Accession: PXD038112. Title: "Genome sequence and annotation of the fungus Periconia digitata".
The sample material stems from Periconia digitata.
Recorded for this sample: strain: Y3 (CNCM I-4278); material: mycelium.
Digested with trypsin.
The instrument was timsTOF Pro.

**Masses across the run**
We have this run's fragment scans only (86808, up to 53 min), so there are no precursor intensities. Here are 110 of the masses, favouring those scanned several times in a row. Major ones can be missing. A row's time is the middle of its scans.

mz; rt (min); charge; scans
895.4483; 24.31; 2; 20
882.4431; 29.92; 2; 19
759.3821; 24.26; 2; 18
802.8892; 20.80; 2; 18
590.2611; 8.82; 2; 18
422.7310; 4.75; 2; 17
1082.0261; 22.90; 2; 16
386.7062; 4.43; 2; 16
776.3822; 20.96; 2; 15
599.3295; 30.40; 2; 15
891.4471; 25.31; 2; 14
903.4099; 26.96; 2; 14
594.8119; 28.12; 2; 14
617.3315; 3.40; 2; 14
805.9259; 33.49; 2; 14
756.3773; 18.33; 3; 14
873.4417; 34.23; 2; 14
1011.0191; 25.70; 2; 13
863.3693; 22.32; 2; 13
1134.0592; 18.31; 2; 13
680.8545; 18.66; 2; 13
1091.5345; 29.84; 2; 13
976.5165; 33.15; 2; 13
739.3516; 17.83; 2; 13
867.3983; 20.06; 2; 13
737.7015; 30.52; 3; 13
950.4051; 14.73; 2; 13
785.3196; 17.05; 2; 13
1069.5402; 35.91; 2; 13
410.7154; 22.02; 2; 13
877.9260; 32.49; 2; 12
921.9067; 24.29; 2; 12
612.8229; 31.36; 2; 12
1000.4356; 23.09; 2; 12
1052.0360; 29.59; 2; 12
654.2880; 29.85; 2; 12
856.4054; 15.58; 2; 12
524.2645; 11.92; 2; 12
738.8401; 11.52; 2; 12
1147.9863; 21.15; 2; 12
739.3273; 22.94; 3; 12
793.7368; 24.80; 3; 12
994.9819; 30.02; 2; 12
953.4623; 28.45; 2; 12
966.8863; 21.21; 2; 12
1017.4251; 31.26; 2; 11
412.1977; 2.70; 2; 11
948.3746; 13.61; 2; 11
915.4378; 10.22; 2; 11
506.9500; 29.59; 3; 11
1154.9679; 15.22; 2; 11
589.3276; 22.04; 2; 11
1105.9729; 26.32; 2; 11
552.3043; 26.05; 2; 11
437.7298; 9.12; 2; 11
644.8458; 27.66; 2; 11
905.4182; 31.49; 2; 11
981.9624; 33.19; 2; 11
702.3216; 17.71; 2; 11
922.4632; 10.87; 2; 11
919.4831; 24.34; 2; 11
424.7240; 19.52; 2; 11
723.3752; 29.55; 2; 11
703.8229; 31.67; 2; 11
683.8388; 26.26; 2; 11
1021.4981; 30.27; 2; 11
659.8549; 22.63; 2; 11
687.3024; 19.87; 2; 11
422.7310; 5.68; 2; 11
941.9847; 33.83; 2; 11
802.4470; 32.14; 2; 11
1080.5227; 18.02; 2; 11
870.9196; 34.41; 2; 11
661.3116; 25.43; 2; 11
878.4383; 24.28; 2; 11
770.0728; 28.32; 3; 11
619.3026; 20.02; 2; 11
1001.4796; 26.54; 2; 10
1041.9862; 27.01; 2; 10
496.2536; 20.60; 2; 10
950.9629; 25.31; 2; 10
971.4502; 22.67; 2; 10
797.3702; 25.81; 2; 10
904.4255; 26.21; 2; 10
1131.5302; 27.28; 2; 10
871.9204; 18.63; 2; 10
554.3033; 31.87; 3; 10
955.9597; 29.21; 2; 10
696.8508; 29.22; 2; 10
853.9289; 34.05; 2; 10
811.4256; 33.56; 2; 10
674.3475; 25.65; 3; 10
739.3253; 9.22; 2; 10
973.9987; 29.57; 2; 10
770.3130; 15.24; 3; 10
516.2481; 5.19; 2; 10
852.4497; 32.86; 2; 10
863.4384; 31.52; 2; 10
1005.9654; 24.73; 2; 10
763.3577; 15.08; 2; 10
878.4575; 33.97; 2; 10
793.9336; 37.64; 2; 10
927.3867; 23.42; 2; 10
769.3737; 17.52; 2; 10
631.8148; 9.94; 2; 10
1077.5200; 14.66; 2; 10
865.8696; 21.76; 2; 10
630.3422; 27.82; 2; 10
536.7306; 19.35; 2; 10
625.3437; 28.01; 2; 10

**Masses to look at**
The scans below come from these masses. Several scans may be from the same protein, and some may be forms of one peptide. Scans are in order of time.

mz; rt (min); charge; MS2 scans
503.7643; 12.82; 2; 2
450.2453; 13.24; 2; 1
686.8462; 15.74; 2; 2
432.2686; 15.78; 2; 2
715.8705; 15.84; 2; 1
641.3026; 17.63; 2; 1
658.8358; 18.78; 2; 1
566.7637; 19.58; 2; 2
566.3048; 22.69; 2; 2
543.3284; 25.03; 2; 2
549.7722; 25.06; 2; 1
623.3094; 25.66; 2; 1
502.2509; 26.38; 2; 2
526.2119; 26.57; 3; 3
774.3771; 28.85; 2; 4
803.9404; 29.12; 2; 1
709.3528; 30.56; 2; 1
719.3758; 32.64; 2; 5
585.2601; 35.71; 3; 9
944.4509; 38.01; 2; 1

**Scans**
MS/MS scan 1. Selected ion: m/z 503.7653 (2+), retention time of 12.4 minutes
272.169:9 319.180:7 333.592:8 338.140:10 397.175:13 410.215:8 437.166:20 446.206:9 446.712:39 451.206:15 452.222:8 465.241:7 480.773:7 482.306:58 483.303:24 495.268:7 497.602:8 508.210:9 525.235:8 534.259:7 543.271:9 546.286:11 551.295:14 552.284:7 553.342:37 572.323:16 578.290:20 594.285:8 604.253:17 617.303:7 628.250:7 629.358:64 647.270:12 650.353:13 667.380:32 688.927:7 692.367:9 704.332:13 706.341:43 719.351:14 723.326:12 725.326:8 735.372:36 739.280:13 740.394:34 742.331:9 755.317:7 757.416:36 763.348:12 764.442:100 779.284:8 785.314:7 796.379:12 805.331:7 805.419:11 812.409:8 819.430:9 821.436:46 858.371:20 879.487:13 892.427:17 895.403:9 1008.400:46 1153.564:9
Assignment: GAGGPNAPIPR, highly likely
Marked peaks: 764.44 -> y7, 482.31 -> y4, 553.34 -> y5, 735.37 -> b9, 667.38 -> y6, 437.17 -> b6-NH3, 650.35 -> y6-NH3, 508.21 -> b7-NH3, 272.17 -> y2, 525.24 -> b7, 495.27 -> precursor-NH3++

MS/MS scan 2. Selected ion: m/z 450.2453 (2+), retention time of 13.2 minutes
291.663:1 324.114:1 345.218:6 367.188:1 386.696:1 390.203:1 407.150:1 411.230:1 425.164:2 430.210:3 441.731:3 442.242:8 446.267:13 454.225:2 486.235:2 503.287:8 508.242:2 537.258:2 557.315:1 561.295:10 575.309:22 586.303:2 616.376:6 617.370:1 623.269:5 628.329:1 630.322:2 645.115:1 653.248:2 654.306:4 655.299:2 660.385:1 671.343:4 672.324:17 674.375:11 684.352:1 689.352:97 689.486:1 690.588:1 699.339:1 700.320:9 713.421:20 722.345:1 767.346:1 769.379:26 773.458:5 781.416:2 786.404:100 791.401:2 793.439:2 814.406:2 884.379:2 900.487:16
Assignment: LPNETLGR, almost certain
Marked peaks: 786.40 -> y7, 689.35 -> y6, 769.38 -> y7-NH3, 575.31 -> y5, 672.32 -> y6-NH3, 446.27 -> y4, 345.22 -> y3, 671.34 -> y6-H2O, 441.73 -> precursor-NH3++, 454.23 -> b4, 537.26 -> b5-H2O

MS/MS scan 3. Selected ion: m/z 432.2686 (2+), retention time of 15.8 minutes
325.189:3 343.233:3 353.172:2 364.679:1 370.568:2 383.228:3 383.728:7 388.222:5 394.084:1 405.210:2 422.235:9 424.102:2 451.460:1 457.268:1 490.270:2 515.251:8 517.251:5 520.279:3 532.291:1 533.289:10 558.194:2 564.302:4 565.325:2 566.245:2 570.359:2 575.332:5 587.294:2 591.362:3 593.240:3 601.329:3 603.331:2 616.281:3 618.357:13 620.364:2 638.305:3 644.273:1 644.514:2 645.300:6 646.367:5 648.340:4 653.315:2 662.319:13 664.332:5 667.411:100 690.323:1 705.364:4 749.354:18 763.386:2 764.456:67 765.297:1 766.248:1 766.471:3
Assignment: VPPLNPVK, highly likely
Marked peaks: 667.41 -> y6, 764.46 -> y7, 618.36 -> b6, 422.24 -> int. PPLN, 343.23 -> y3, 601.33 -> b6-NH3, 570.36 -> y5, 457.27 -> y4

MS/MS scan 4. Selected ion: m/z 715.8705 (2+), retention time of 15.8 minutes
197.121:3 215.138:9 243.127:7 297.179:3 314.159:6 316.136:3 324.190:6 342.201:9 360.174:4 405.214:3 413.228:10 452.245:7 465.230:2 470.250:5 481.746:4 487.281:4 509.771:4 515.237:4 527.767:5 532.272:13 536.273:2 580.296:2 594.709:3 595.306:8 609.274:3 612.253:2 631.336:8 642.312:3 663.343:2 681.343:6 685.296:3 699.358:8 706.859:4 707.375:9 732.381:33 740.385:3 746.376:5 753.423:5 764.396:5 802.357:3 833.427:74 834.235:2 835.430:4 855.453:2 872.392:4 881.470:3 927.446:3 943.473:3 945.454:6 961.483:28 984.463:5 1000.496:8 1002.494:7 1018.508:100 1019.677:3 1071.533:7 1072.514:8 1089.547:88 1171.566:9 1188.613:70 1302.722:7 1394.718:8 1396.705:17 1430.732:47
Assignment: EIVAGQTTVQDAAK, almost certain
Marked peaks: 1018.51 -> y10, 1089.55 -> y11, 833.43 -> y8, 1188.61 -> y12, 1430.73 -> precursor, 732.38 -> y7, 961.48 -> y9, 532.27 -> y5, 413.23 -> b4, 215.14 -> a2, 1171.57 -> y12-NH3, 342.20 -> b3, 631.34 -> y6, 1000.50 -> y10-H2O, 699.36 -> b7, 1072.51 -> y11-NH3, 452.25 -> b5-H2O, 1071.53 -> y11-H2O, 681.34 -> b7-H2O, 324.19 -> b3-H2O, 470.25 -> b5, 515.24 -> y5-NH3, 706.86 -> precursor-H2O++, 943.47 -> y9-H2O, 881.47 -> b9-H2O, 580.30 -> b6-H2O, 536.27 -> y11-H2O++

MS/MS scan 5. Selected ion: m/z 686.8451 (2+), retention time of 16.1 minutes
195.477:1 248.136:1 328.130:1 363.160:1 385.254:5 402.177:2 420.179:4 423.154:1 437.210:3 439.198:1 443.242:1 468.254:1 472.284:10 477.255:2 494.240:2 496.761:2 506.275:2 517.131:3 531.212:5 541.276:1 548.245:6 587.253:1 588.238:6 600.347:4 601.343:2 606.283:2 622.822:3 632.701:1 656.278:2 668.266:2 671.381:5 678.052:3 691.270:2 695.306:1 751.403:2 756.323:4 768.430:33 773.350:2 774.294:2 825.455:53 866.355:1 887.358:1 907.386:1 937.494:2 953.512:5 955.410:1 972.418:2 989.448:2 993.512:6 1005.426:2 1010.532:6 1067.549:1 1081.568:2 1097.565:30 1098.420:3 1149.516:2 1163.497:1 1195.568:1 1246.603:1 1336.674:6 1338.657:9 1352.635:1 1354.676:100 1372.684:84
Assignment: QFSGQGPAQSPLR, almost certain
Marked peaks: 1372.68 -> precursor, 825.46 -> y8, 768.43 -> y7, 1097.57 -> y11, 472.28 -> y4, 548.25 -> b5, 1010.53 -> y10, 588.24 -> b6-NH3, 993.51 -> y10-NH3, 953.51 -> y9, 671.38 -> y6, 531.21 -> b5-NH3, 385.25 -> y3, 600.35 -> y5, 756.32 -> b8-NH3, 622.82 -> y12++, 402.18 -> b4-H2O, 477.26 -> y9++, 751.40 -> y7-NH3, 496.76 -> y10-H2O++, 773.35 -> b8, 363.16 -> b3, 468.25 -> y9-H2O++, 248.14 -> a2, 587.25 -> b6-H2O

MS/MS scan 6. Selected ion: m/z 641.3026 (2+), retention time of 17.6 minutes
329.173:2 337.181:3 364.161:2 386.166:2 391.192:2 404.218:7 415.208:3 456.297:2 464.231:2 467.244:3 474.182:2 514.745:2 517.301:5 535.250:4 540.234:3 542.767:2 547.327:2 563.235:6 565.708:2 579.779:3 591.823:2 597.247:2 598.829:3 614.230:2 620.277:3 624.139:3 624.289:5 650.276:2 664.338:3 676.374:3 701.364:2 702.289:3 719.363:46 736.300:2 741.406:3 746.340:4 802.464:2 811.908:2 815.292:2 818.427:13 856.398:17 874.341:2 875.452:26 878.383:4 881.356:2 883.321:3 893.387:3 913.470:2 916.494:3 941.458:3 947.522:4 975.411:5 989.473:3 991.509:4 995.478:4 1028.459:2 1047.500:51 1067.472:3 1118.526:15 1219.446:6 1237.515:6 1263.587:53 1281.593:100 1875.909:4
Assignment: YAGDGVSDLSAAR, almost certain
Marked peaks: 1281.59 -> precursor, 1047.50 -> y11, 719.36 -> y7, 875.45 -> y9, 1118.53 -> y12, 818.43 -> y8, 404.22 -> y4, 563.24 -> b6, 517.30 -> y5, 878.38 -> b9, 535.25 -> a6, 650.28 -> b7, 701.36 -> y7-H2O

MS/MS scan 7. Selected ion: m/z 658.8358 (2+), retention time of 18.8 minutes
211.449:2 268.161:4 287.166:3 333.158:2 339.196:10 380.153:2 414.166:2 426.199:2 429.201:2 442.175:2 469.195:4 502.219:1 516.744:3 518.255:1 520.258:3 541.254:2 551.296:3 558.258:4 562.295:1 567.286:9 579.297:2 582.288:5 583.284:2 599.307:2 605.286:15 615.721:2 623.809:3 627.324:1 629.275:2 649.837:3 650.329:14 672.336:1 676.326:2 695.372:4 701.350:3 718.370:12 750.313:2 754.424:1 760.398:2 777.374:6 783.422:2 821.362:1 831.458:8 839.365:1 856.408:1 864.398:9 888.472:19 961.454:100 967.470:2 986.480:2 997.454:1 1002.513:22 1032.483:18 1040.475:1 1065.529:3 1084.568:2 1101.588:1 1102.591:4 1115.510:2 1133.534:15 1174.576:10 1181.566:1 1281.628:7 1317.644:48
Assignment: SGAVNGLLSGENAK, almost certain
Marked peaks: 1002.51 -> y10, 888.47 -> y9, 605.29 -> y6, 650.33 -> precursor-NH3++, 718.37 -> y7, 831.46 -> y8, 582.29 -> b7-NH3, 695.37 -> b8-NH3, 469.20 -> b6-NH3, 649.84 -> precursor-H2O++, 551.30 -> y11++, 701.35 -> y7-NH3, 1084.57 -> y11-NH3, 967.47 -> b11-H2O, 429.20 -> b5, 599.31 -> b7, 1101.59 -> y11, 518.26 -> y5
Probably co-isolated: AITAPSTDSIDAR, charge 2, m/z 659.33; its peaks: 676.33 -> y6, 777.37 -> y7, 864.40 -> y8, 961.45 -> y9, 1133.53 -> y11

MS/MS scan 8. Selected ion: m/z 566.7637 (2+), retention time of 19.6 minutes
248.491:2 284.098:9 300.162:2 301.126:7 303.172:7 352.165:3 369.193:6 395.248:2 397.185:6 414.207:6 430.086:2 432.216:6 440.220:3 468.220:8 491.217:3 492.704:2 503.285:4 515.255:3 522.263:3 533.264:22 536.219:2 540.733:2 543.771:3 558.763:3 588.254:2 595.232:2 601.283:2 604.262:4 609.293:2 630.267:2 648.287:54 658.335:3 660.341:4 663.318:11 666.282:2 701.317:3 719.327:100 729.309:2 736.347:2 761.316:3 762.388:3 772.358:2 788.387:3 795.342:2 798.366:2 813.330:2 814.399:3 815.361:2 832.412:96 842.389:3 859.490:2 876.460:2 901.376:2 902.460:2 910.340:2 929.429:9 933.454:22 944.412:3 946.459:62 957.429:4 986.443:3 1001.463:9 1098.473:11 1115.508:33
Assignment: WNLADTEQR, almost certain
Marked peaks: 719.33 -> y6, 832.41 -> y7, 946.46 -> y8, 648.29 -> y5, 533.26 -> y4, 929.43 -> y8-NH3, 284.10 -> b2-NH3, 468.22 -> b4-NH3, 301.13 -> b2, 303.17 -> y2, 414.21 -> b3, 397.19 -> b3-NH3, 432.22 -> y3, 814.40 -> y7-H2O, 701.32 -> b6, 515.26 -> y4-H2O, 813.33 -> b7-NH3, 630.27 -> y5-H2O

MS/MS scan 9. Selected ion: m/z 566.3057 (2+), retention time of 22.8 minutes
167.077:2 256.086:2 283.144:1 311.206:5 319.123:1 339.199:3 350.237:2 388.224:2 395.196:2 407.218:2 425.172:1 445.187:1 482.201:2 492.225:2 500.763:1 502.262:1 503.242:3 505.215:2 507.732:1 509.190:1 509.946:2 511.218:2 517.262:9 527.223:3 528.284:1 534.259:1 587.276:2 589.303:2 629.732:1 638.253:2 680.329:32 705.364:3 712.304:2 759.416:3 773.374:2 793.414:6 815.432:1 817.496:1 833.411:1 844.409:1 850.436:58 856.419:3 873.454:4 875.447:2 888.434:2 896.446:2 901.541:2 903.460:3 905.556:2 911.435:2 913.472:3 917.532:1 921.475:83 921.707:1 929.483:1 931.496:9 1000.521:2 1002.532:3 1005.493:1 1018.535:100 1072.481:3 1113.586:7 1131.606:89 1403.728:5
Assignment: LPAGLYEAAAR, almost certain
Marked peaks: 1018.54 -> y10, 1131.61 -> precursor, 921.48 -> y9, 850.44 -> y8, 680.33 -> y6, 517.26 -> y5, 793.41 -> y7, 311.21 -> a4, 339.20 -> b4, 903.46 -> y9-H2O, 388.22 -> y4, 1000.52 -> y10-H2O, 833.41 -> y8-NH3, 500.76 -> y10-H2O++, 502.26 -> int. PAGLY, 815.43 -> b8

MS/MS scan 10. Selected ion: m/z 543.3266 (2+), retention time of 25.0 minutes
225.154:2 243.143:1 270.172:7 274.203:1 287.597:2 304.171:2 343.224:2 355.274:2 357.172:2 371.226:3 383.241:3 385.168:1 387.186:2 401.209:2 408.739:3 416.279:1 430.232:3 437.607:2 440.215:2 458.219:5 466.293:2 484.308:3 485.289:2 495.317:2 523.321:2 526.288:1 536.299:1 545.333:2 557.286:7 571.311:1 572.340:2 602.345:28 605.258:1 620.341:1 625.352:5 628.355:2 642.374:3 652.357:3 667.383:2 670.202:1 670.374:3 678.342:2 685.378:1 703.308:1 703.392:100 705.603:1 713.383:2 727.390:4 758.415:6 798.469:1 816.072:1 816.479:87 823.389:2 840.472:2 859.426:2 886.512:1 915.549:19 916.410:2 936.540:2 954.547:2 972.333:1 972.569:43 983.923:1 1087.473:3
Assignment: LGVITGEVAVK, almost certain
Marked peaks: 703.39 -> y7, 816.48 -> y8, 972.57 -> y10, 602.35 -> y6, 915.55 -> y9, 484.31 -> b5, 652.36 -> b7-H2O, 670.37 -> b7, 408.74 -> y8++, 642.37 -> a7, 371.23 -> int. GVIT, 357.17 -> int. GEVA, 545.33 -> y5, 466.29 -> b5-H2O, 523.32 -> b6-H2O, 954.55 -> y10-H2O, 387.19 -> int. TGEV, 840.47 -> b9, 685.38 -> y7-H2O, 416.28 -> y4, 798.47 -> y8-H2O

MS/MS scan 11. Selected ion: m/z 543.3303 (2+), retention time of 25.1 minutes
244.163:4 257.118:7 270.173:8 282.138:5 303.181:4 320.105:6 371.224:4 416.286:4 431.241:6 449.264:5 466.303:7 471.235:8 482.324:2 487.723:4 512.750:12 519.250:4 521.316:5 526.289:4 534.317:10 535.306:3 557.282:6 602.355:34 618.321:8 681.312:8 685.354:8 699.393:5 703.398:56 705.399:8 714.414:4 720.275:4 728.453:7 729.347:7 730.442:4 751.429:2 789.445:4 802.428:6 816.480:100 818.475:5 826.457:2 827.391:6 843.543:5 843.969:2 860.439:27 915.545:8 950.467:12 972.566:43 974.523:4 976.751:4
Same precursor as scan 10 and at about the same time. Shared peaks include scan 10's y4, y6, y7, y8, y9 and y10.
Assignment: LGVITGEVAVK, almost certain
Marked peaks: 816.48 -> y8, 703.40 -> y7, 972.57 -> y10, 602.36 -> y6, 534.32 -> precursor-H2O++, 915.55 -> y9, 466.30 -> b5-H2O, 416.29 -> y4, 751.43 -> b8-H2O

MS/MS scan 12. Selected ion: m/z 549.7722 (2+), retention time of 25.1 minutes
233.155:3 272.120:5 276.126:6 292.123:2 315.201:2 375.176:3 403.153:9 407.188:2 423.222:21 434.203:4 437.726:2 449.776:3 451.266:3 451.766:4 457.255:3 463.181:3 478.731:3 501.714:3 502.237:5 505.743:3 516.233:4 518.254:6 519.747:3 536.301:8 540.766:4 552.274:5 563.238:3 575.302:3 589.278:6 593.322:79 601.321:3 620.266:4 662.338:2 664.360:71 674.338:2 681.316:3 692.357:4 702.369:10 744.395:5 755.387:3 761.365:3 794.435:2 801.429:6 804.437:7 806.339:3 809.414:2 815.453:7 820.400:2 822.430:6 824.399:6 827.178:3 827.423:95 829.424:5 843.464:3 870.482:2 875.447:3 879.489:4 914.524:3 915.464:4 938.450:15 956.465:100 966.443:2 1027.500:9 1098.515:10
Assignment: AAEYAGLFEK, almost certain
Marked peaks: 956.47 -> y8, 827.42 -> y7, 593.32 -> y5, 664.36 -> y6, 423.22 -> y3, 938.45 -> y8-H2O, 1027.50 -> y9, 536.30 -> y4, 272.12 -> b3, 540.77 -> precursor-H2O++, 478.73 -> y8++, 575.30 -> y5-H2O, 505.74 -> y9-NH3++, 563.24 -> b6, 809.41 -> y7-H2O

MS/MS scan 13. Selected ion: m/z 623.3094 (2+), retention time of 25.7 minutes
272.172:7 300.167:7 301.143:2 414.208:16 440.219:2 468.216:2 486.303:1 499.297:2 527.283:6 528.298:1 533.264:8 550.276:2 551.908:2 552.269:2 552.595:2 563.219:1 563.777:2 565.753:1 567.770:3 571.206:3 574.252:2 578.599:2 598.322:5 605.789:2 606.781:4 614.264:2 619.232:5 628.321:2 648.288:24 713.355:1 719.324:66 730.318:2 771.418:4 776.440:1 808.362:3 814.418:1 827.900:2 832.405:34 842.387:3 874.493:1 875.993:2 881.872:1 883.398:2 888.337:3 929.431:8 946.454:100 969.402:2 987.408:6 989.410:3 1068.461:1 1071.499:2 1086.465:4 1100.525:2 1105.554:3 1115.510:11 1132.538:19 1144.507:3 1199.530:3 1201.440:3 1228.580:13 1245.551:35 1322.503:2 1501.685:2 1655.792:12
Against scan 8, this peptide measures about 113.09 Da heavier. Recurring here: that scan's y4, y5, y6, y7 and y8. Moved by the same mass: that scan's b2 to 414.21 (b3 here).
Assignment: IWNLADTEQR, almost certain
Marked peaks: 946.45 -> y8, 719.32 -> y6, 832.41 -> y7, 648.29 -> y5, 1132.54 -> y9, 414.21 -> b3, 1115.51 -> y9-NH3, 929.43 -> y8-NH3, 533.26 -> y4, 300.17 -> b2, 272.17 -> a2, 527.28 -> b4, 598.32 -> b5, 1071.50 -> b9, 499.30 -> a4, 713.36 -> b6

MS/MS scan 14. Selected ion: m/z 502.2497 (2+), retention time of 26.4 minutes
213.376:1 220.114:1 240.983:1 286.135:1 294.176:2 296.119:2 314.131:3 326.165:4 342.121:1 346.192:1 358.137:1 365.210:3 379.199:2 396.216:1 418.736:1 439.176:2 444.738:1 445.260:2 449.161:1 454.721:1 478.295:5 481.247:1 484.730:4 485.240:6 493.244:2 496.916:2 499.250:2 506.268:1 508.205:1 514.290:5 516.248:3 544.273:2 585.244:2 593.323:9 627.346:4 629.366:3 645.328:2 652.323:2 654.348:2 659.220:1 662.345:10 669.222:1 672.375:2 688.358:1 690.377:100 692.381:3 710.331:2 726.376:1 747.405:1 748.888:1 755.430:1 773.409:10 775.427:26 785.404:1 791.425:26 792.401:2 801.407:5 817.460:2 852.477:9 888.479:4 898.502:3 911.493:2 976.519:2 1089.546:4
Assignment: DPTPDLAFK, almost certain
Marked peaks: 690.38 -> y6, 791.43 -> y7, 773.41 -> y7-H2O, 593.32 -> y5, 478.30 -> y4, 888.48 -> y8, 365.21 -> y3, 314.13 -> b3, 672.38 -> y6-H2O, 544.27 -> int. PDLAF, 710.33 -> b7, 294.18 -> y2, 493.24 -> precursor-H2O++, 296.12 -> b3-H2O, 286.14 -> a3, 444.74 -> y8++, 396.22 -> y7++, 508.21 -> b5-H2O

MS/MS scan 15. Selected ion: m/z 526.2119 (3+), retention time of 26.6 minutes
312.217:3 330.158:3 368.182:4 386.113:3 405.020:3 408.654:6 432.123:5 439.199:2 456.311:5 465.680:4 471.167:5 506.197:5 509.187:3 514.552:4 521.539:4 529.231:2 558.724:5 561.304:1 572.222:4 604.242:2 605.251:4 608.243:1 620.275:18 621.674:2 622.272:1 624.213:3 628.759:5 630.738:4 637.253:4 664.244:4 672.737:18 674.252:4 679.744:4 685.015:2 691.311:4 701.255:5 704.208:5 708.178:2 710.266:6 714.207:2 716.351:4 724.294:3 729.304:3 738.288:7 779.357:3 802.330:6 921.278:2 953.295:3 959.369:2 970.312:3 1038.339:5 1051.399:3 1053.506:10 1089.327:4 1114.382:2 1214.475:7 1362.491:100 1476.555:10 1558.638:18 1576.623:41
Assignment: unassigned

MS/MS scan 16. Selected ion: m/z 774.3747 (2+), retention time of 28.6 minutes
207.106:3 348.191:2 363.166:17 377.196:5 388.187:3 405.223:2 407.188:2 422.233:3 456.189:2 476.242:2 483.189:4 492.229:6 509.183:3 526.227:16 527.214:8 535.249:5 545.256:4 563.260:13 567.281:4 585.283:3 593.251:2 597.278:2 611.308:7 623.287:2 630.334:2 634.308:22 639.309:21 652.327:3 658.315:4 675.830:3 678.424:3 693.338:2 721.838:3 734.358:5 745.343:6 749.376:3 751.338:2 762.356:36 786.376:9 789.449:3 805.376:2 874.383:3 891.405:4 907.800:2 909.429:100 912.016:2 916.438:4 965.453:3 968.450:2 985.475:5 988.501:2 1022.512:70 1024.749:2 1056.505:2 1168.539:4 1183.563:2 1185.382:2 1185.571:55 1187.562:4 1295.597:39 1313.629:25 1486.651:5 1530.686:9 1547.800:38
Assignment: AYQYLFQAADTEK, highly likely
Marked peaks: 909.43 -> y8, 1022.51 -> y9, 1185.57 -> y10, 1295.60 -> y11-H2O, 762.36 -> y7, 1313.63 -> y11, 634.31 -> y6, 639.31 -> b5, 363.17 -> b3, 526.23 -> b4, 563.26 -> y5, 786.38 -> b6, 492.23 -> y4, 745.34 -> y7-NH3, 377.20 -> y3, 985.48 -> b8, 891.41 -> y8-H2O, 545.26 -> y5-H2O, 1168.54 -> y10-NH3, 1056.51 -> b9, 968.45 -> b8-NH3

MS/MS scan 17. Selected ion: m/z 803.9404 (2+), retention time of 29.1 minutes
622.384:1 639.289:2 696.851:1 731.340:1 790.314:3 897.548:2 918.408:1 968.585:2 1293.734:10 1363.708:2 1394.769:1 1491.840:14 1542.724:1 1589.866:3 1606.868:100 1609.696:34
Against scan 14, this peptide measures about 603.38 Da heavier. Moved by the same mass: scan 14's y2 to 897.55 (y8 here), y3 to 968.59 (y9 here), y6 to 1293.73 (y12 here), y8 to 1491.84 (y14 here).
Assignment: DPTPDLAFKPAPIPK, highly likely
Marked peaks: 1606.87 -> precursor, 1491.84 -> y14, 1293.73 -> y12, 897.55 -> y8, 968.59 -> y9, 1363.71 -> b13, 639.29 -> b6, 622.38 -> y6

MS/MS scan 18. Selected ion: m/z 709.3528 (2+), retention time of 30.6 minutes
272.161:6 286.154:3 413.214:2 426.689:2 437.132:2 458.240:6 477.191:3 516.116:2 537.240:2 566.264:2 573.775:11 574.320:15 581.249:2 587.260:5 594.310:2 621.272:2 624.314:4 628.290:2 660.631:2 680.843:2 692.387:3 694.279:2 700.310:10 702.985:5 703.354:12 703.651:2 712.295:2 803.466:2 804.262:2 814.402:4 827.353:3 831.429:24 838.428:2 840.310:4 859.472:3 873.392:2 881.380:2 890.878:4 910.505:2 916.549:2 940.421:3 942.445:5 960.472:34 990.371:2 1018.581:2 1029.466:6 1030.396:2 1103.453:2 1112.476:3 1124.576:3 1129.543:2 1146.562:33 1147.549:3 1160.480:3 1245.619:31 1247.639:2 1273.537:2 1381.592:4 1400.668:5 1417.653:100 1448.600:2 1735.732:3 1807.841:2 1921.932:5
Assignment: TAVWEQEGWIAK, highly likely
Marked peaks: 960.47 -> y8, 1146.56 -> y9, 1245.62 -> y10, 831.43 -> y7, 574.32 -> y5, 573.78 -> y9++, 458.24 -> b4, 272.16 -> b3, 942.45 -> y8-H2O, 814.40 -> y7-NH3, 827.35 -> b7-NH3, 1129.54 -> y9-NH3

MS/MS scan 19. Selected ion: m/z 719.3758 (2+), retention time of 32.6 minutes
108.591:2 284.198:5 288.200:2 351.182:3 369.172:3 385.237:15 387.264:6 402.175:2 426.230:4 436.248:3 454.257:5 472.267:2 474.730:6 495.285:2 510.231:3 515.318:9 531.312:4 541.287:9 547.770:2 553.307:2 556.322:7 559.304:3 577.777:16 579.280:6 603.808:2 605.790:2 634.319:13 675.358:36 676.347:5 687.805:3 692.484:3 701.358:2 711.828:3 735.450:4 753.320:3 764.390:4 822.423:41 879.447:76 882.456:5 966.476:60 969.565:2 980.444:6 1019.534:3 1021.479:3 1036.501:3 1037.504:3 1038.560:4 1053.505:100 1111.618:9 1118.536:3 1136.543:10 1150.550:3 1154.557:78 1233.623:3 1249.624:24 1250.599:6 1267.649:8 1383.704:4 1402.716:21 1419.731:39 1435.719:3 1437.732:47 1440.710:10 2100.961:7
Assignment: GLLTSSGFC(+57.02)QVLR, almost certain
Marked peaks: 1053.51 -> y9, 1154.56 -> y10, 879.45 -> y7, 966.48 -> y8, 1437.73 -> precursor, 822.42 -> y6, 675.36 -> y5, 1249.62 -> y11-H2O, 577.78 -> y10++, 385.24 -> b4, 634.32 -> y11++, 1136.54 -> y10-H2O, 541.29 -> b6-H2O, 515.32 -> y4, 1267.65 -> y11, 1250.60 -> y11-NH3, 387.26 -> y3, 474.73 -> y8-H2O++, 454.26 -> b5-H2O, 284.20 -> b3, 531.31 -> a6, 559.30 -> b6, 1037.50 -> y9-NH3 isotope, 1150.55 -> b11, 1036.50 -> y9-NH3, 288.20 -> y2, 472.27 -> b5

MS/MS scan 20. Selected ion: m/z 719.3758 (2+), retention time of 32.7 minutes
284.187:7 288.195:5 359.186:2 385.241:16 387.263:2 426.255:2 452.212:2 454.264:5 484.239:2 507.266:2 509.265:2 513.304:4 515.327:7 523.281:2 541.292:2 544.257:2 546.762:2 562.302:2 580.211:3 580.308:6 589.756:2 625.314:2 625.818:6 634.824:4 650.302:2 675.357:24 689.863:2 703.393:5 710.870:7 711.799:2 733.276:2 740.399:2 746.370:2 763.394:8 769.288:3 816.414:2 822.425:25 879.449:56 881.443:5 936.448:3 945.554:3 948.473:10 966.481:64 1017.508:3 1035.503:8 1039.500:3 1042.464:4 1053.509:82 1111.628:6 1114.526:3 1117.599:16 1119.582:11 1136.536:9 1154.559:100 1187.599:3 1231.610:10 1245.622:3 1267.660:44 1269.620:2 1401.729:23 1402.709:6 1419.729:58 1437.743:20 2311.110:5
Same precursor as scan 19 and at about the same time. Shared peaks include scan 19's b4, y4, y5, y6, y7, y8, y9 and y10.
Assignment: GLLTSSGFC(+57.02)QVLR, almost certain
Marked peaks: 1154.56 -> y10, 1053.51 -> y9, 966.48 -> y8, 879.45 -> y7, 822.43 -> y6, 675.36 -> y5, 1437.74 -> precursor, 385.24 -> b4, 948.47 -> y8-H2O, 1136.54 -> y10-H2O, 1035.50 -> y9-H2O, 763.39 -> b8, 515.33 -> y4, 710.87 -> precursor-NH3++, 454.26 -> b5-H2O, 1245.62 -> b12-H2O, 625.31 -> y11-H2O++, 541.29 -> b6-H2O

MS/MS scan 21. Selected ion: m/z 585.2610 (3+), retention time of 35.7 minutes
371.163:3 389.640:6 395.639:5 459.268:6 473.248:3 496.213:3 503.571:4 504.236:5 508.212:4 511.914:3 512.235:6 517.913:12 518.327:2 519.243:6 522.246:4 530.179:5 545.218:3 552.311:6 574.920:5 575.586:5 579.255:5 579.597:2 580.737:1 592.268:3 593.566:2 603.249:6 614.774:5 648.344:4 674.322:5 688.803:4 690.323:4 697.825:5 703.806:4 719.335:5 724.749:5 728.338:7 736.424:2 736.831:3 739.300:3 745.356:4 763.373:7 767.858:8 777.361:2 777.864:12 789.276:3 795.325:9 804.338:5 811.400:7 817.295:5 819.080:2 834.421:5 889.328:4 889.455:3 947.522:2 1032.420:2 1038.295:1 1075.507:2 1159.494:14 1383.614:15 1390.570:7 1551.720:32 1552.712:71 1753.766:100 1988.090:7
Assignment: no confident match

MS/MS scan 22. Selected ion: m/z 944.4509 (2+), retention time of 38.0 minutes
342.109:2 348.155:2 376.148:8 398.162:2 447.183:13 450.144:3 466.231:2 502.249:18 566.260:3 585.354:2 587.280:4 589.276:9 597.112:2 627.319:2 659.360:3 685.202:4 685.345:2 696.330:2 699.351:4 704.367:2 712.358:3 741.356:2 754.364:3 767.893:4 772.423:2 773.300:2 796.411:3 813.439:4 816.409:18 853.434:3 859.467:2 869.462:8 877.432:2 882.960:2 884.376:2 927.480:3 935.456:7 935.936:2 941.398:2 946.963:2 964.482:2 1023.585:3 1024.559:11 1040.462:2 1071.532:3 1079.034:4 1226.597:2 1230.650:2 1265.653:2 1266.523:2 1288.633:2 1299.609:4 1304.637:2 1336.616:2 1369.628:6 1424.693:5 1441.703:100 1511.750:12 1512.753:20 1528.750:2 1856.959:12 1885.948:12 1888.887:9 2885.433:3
Assignment: (+42.01)-ADFAPGGDSVLNLSPEEK, highly likely
Marked peaks: 1441.70 -> y14, 1512.75 -> y15, 816.41 -> y7, 502.25 -> y4, 447.18 -> b4, 589.28 -> y5, 376.15 -> b3, 935.46 -> precursor-H2O++, 1369.63 -> b14-NH3, 1424.69 -> y14-NH3, 1299.61 -> b13, 712.36 -> y14-H2O++, 773.30 -> b8, 348.16 -> a3, 935.94 -> precursor-NH3++, 941.40 -> b10-H2O, 685.35 -> y6-NH3

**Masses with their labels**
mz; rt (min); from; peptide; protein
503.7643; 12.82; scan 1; GAGGPNAPIPR; Uncharacterized protein (A0A9W4UCF4)
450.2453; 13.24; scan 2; LPNETLGR; Uncharacterized protein (A0A9W4UCF4)
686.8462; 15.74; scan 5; QFSGQGPAQSPLR; Uncharacterized protein (A0A9W4UCF4)
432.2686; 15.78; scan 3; VPPLNPVK; Uncharacterized protein (A0A9W4UCF4)
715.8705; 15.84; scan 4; EIVAGQTTVQDAAK; Phosphoserine phosphatase (A0A9W4XET4)
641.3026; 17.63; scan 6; YAGDGVSDLSAAR; Phosphoserine phosphatase (A0A9W4XET4)
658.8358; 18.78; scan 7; SGAVNGLLSGENAK; Uncharacterized protein (A0A9W4UCF4)
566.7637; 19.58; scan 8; WNLADTEQR; Uncharacterized protein (A0A9W4UCF4)
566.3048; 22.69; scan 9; LPAGLYEAAAR; Uncharacterized protein (A0A9W4UCF4)
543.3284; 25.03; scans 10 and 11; LGVITGEVAVK; Uncharacterized protein (A0A9W4UCF4)
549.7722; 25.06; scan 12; AAEYAGLFEK; Uncharacterized protein (A0A9W4UCF4)
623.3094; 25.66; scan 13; IWNLADTEQR; Uncharacterized protein (A0A9W4UCF4)
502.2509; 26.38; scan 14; DPTPDLAFK; Uncharacterized protein (A0A9W4UCF4)
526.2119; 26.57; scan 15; unknown; -
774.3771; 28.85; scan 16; AYQYLFQAADTEK; Uncharacterized protein (A0A9W4UCF4)
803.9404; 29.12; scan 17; DPTPDLAFKPAPIPK; Uncharacterized protein (A0A9W4UCF4)
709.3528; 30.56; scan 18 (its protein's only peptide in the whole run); TAVWEQEGWIAK; RRM domain-containing protein (A0A9W4XSM4) (rests on one peptide)
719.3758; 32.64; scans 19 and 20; GLLTSSGFC(+57.02)QVLR; Uncharacterized protein (A0A9W4UCF4)
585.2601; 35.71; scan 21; unknown; -
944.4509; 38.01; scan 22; (+42.01)-ADFAPGGDSVLNLSPEEK; Uncharacterized protein (A0A9W4UCF4)

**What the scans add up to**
- Scans 1, 2, 3, 5, 7, 8, 9, 10, 11, 12, 13, 14, 16, 17, 19, 20 and 22: 15 peptides of Uncharacterized protein (PDIGIT_LOCUS6694, A0A9W4UCF4). These scans cover residues 2-19, 21-44, 69-81, 91-105, 150-181, 189-206, 236-246 and 248-271 of its 1410 residues.
- Scans 4 and 6: 2 peptides of Phosphoserine phosphatase (PDIGIT_LOCUS2133, A0A9W4XET4). These scans cover residues 190-202 and 241-254 of its 275 residues.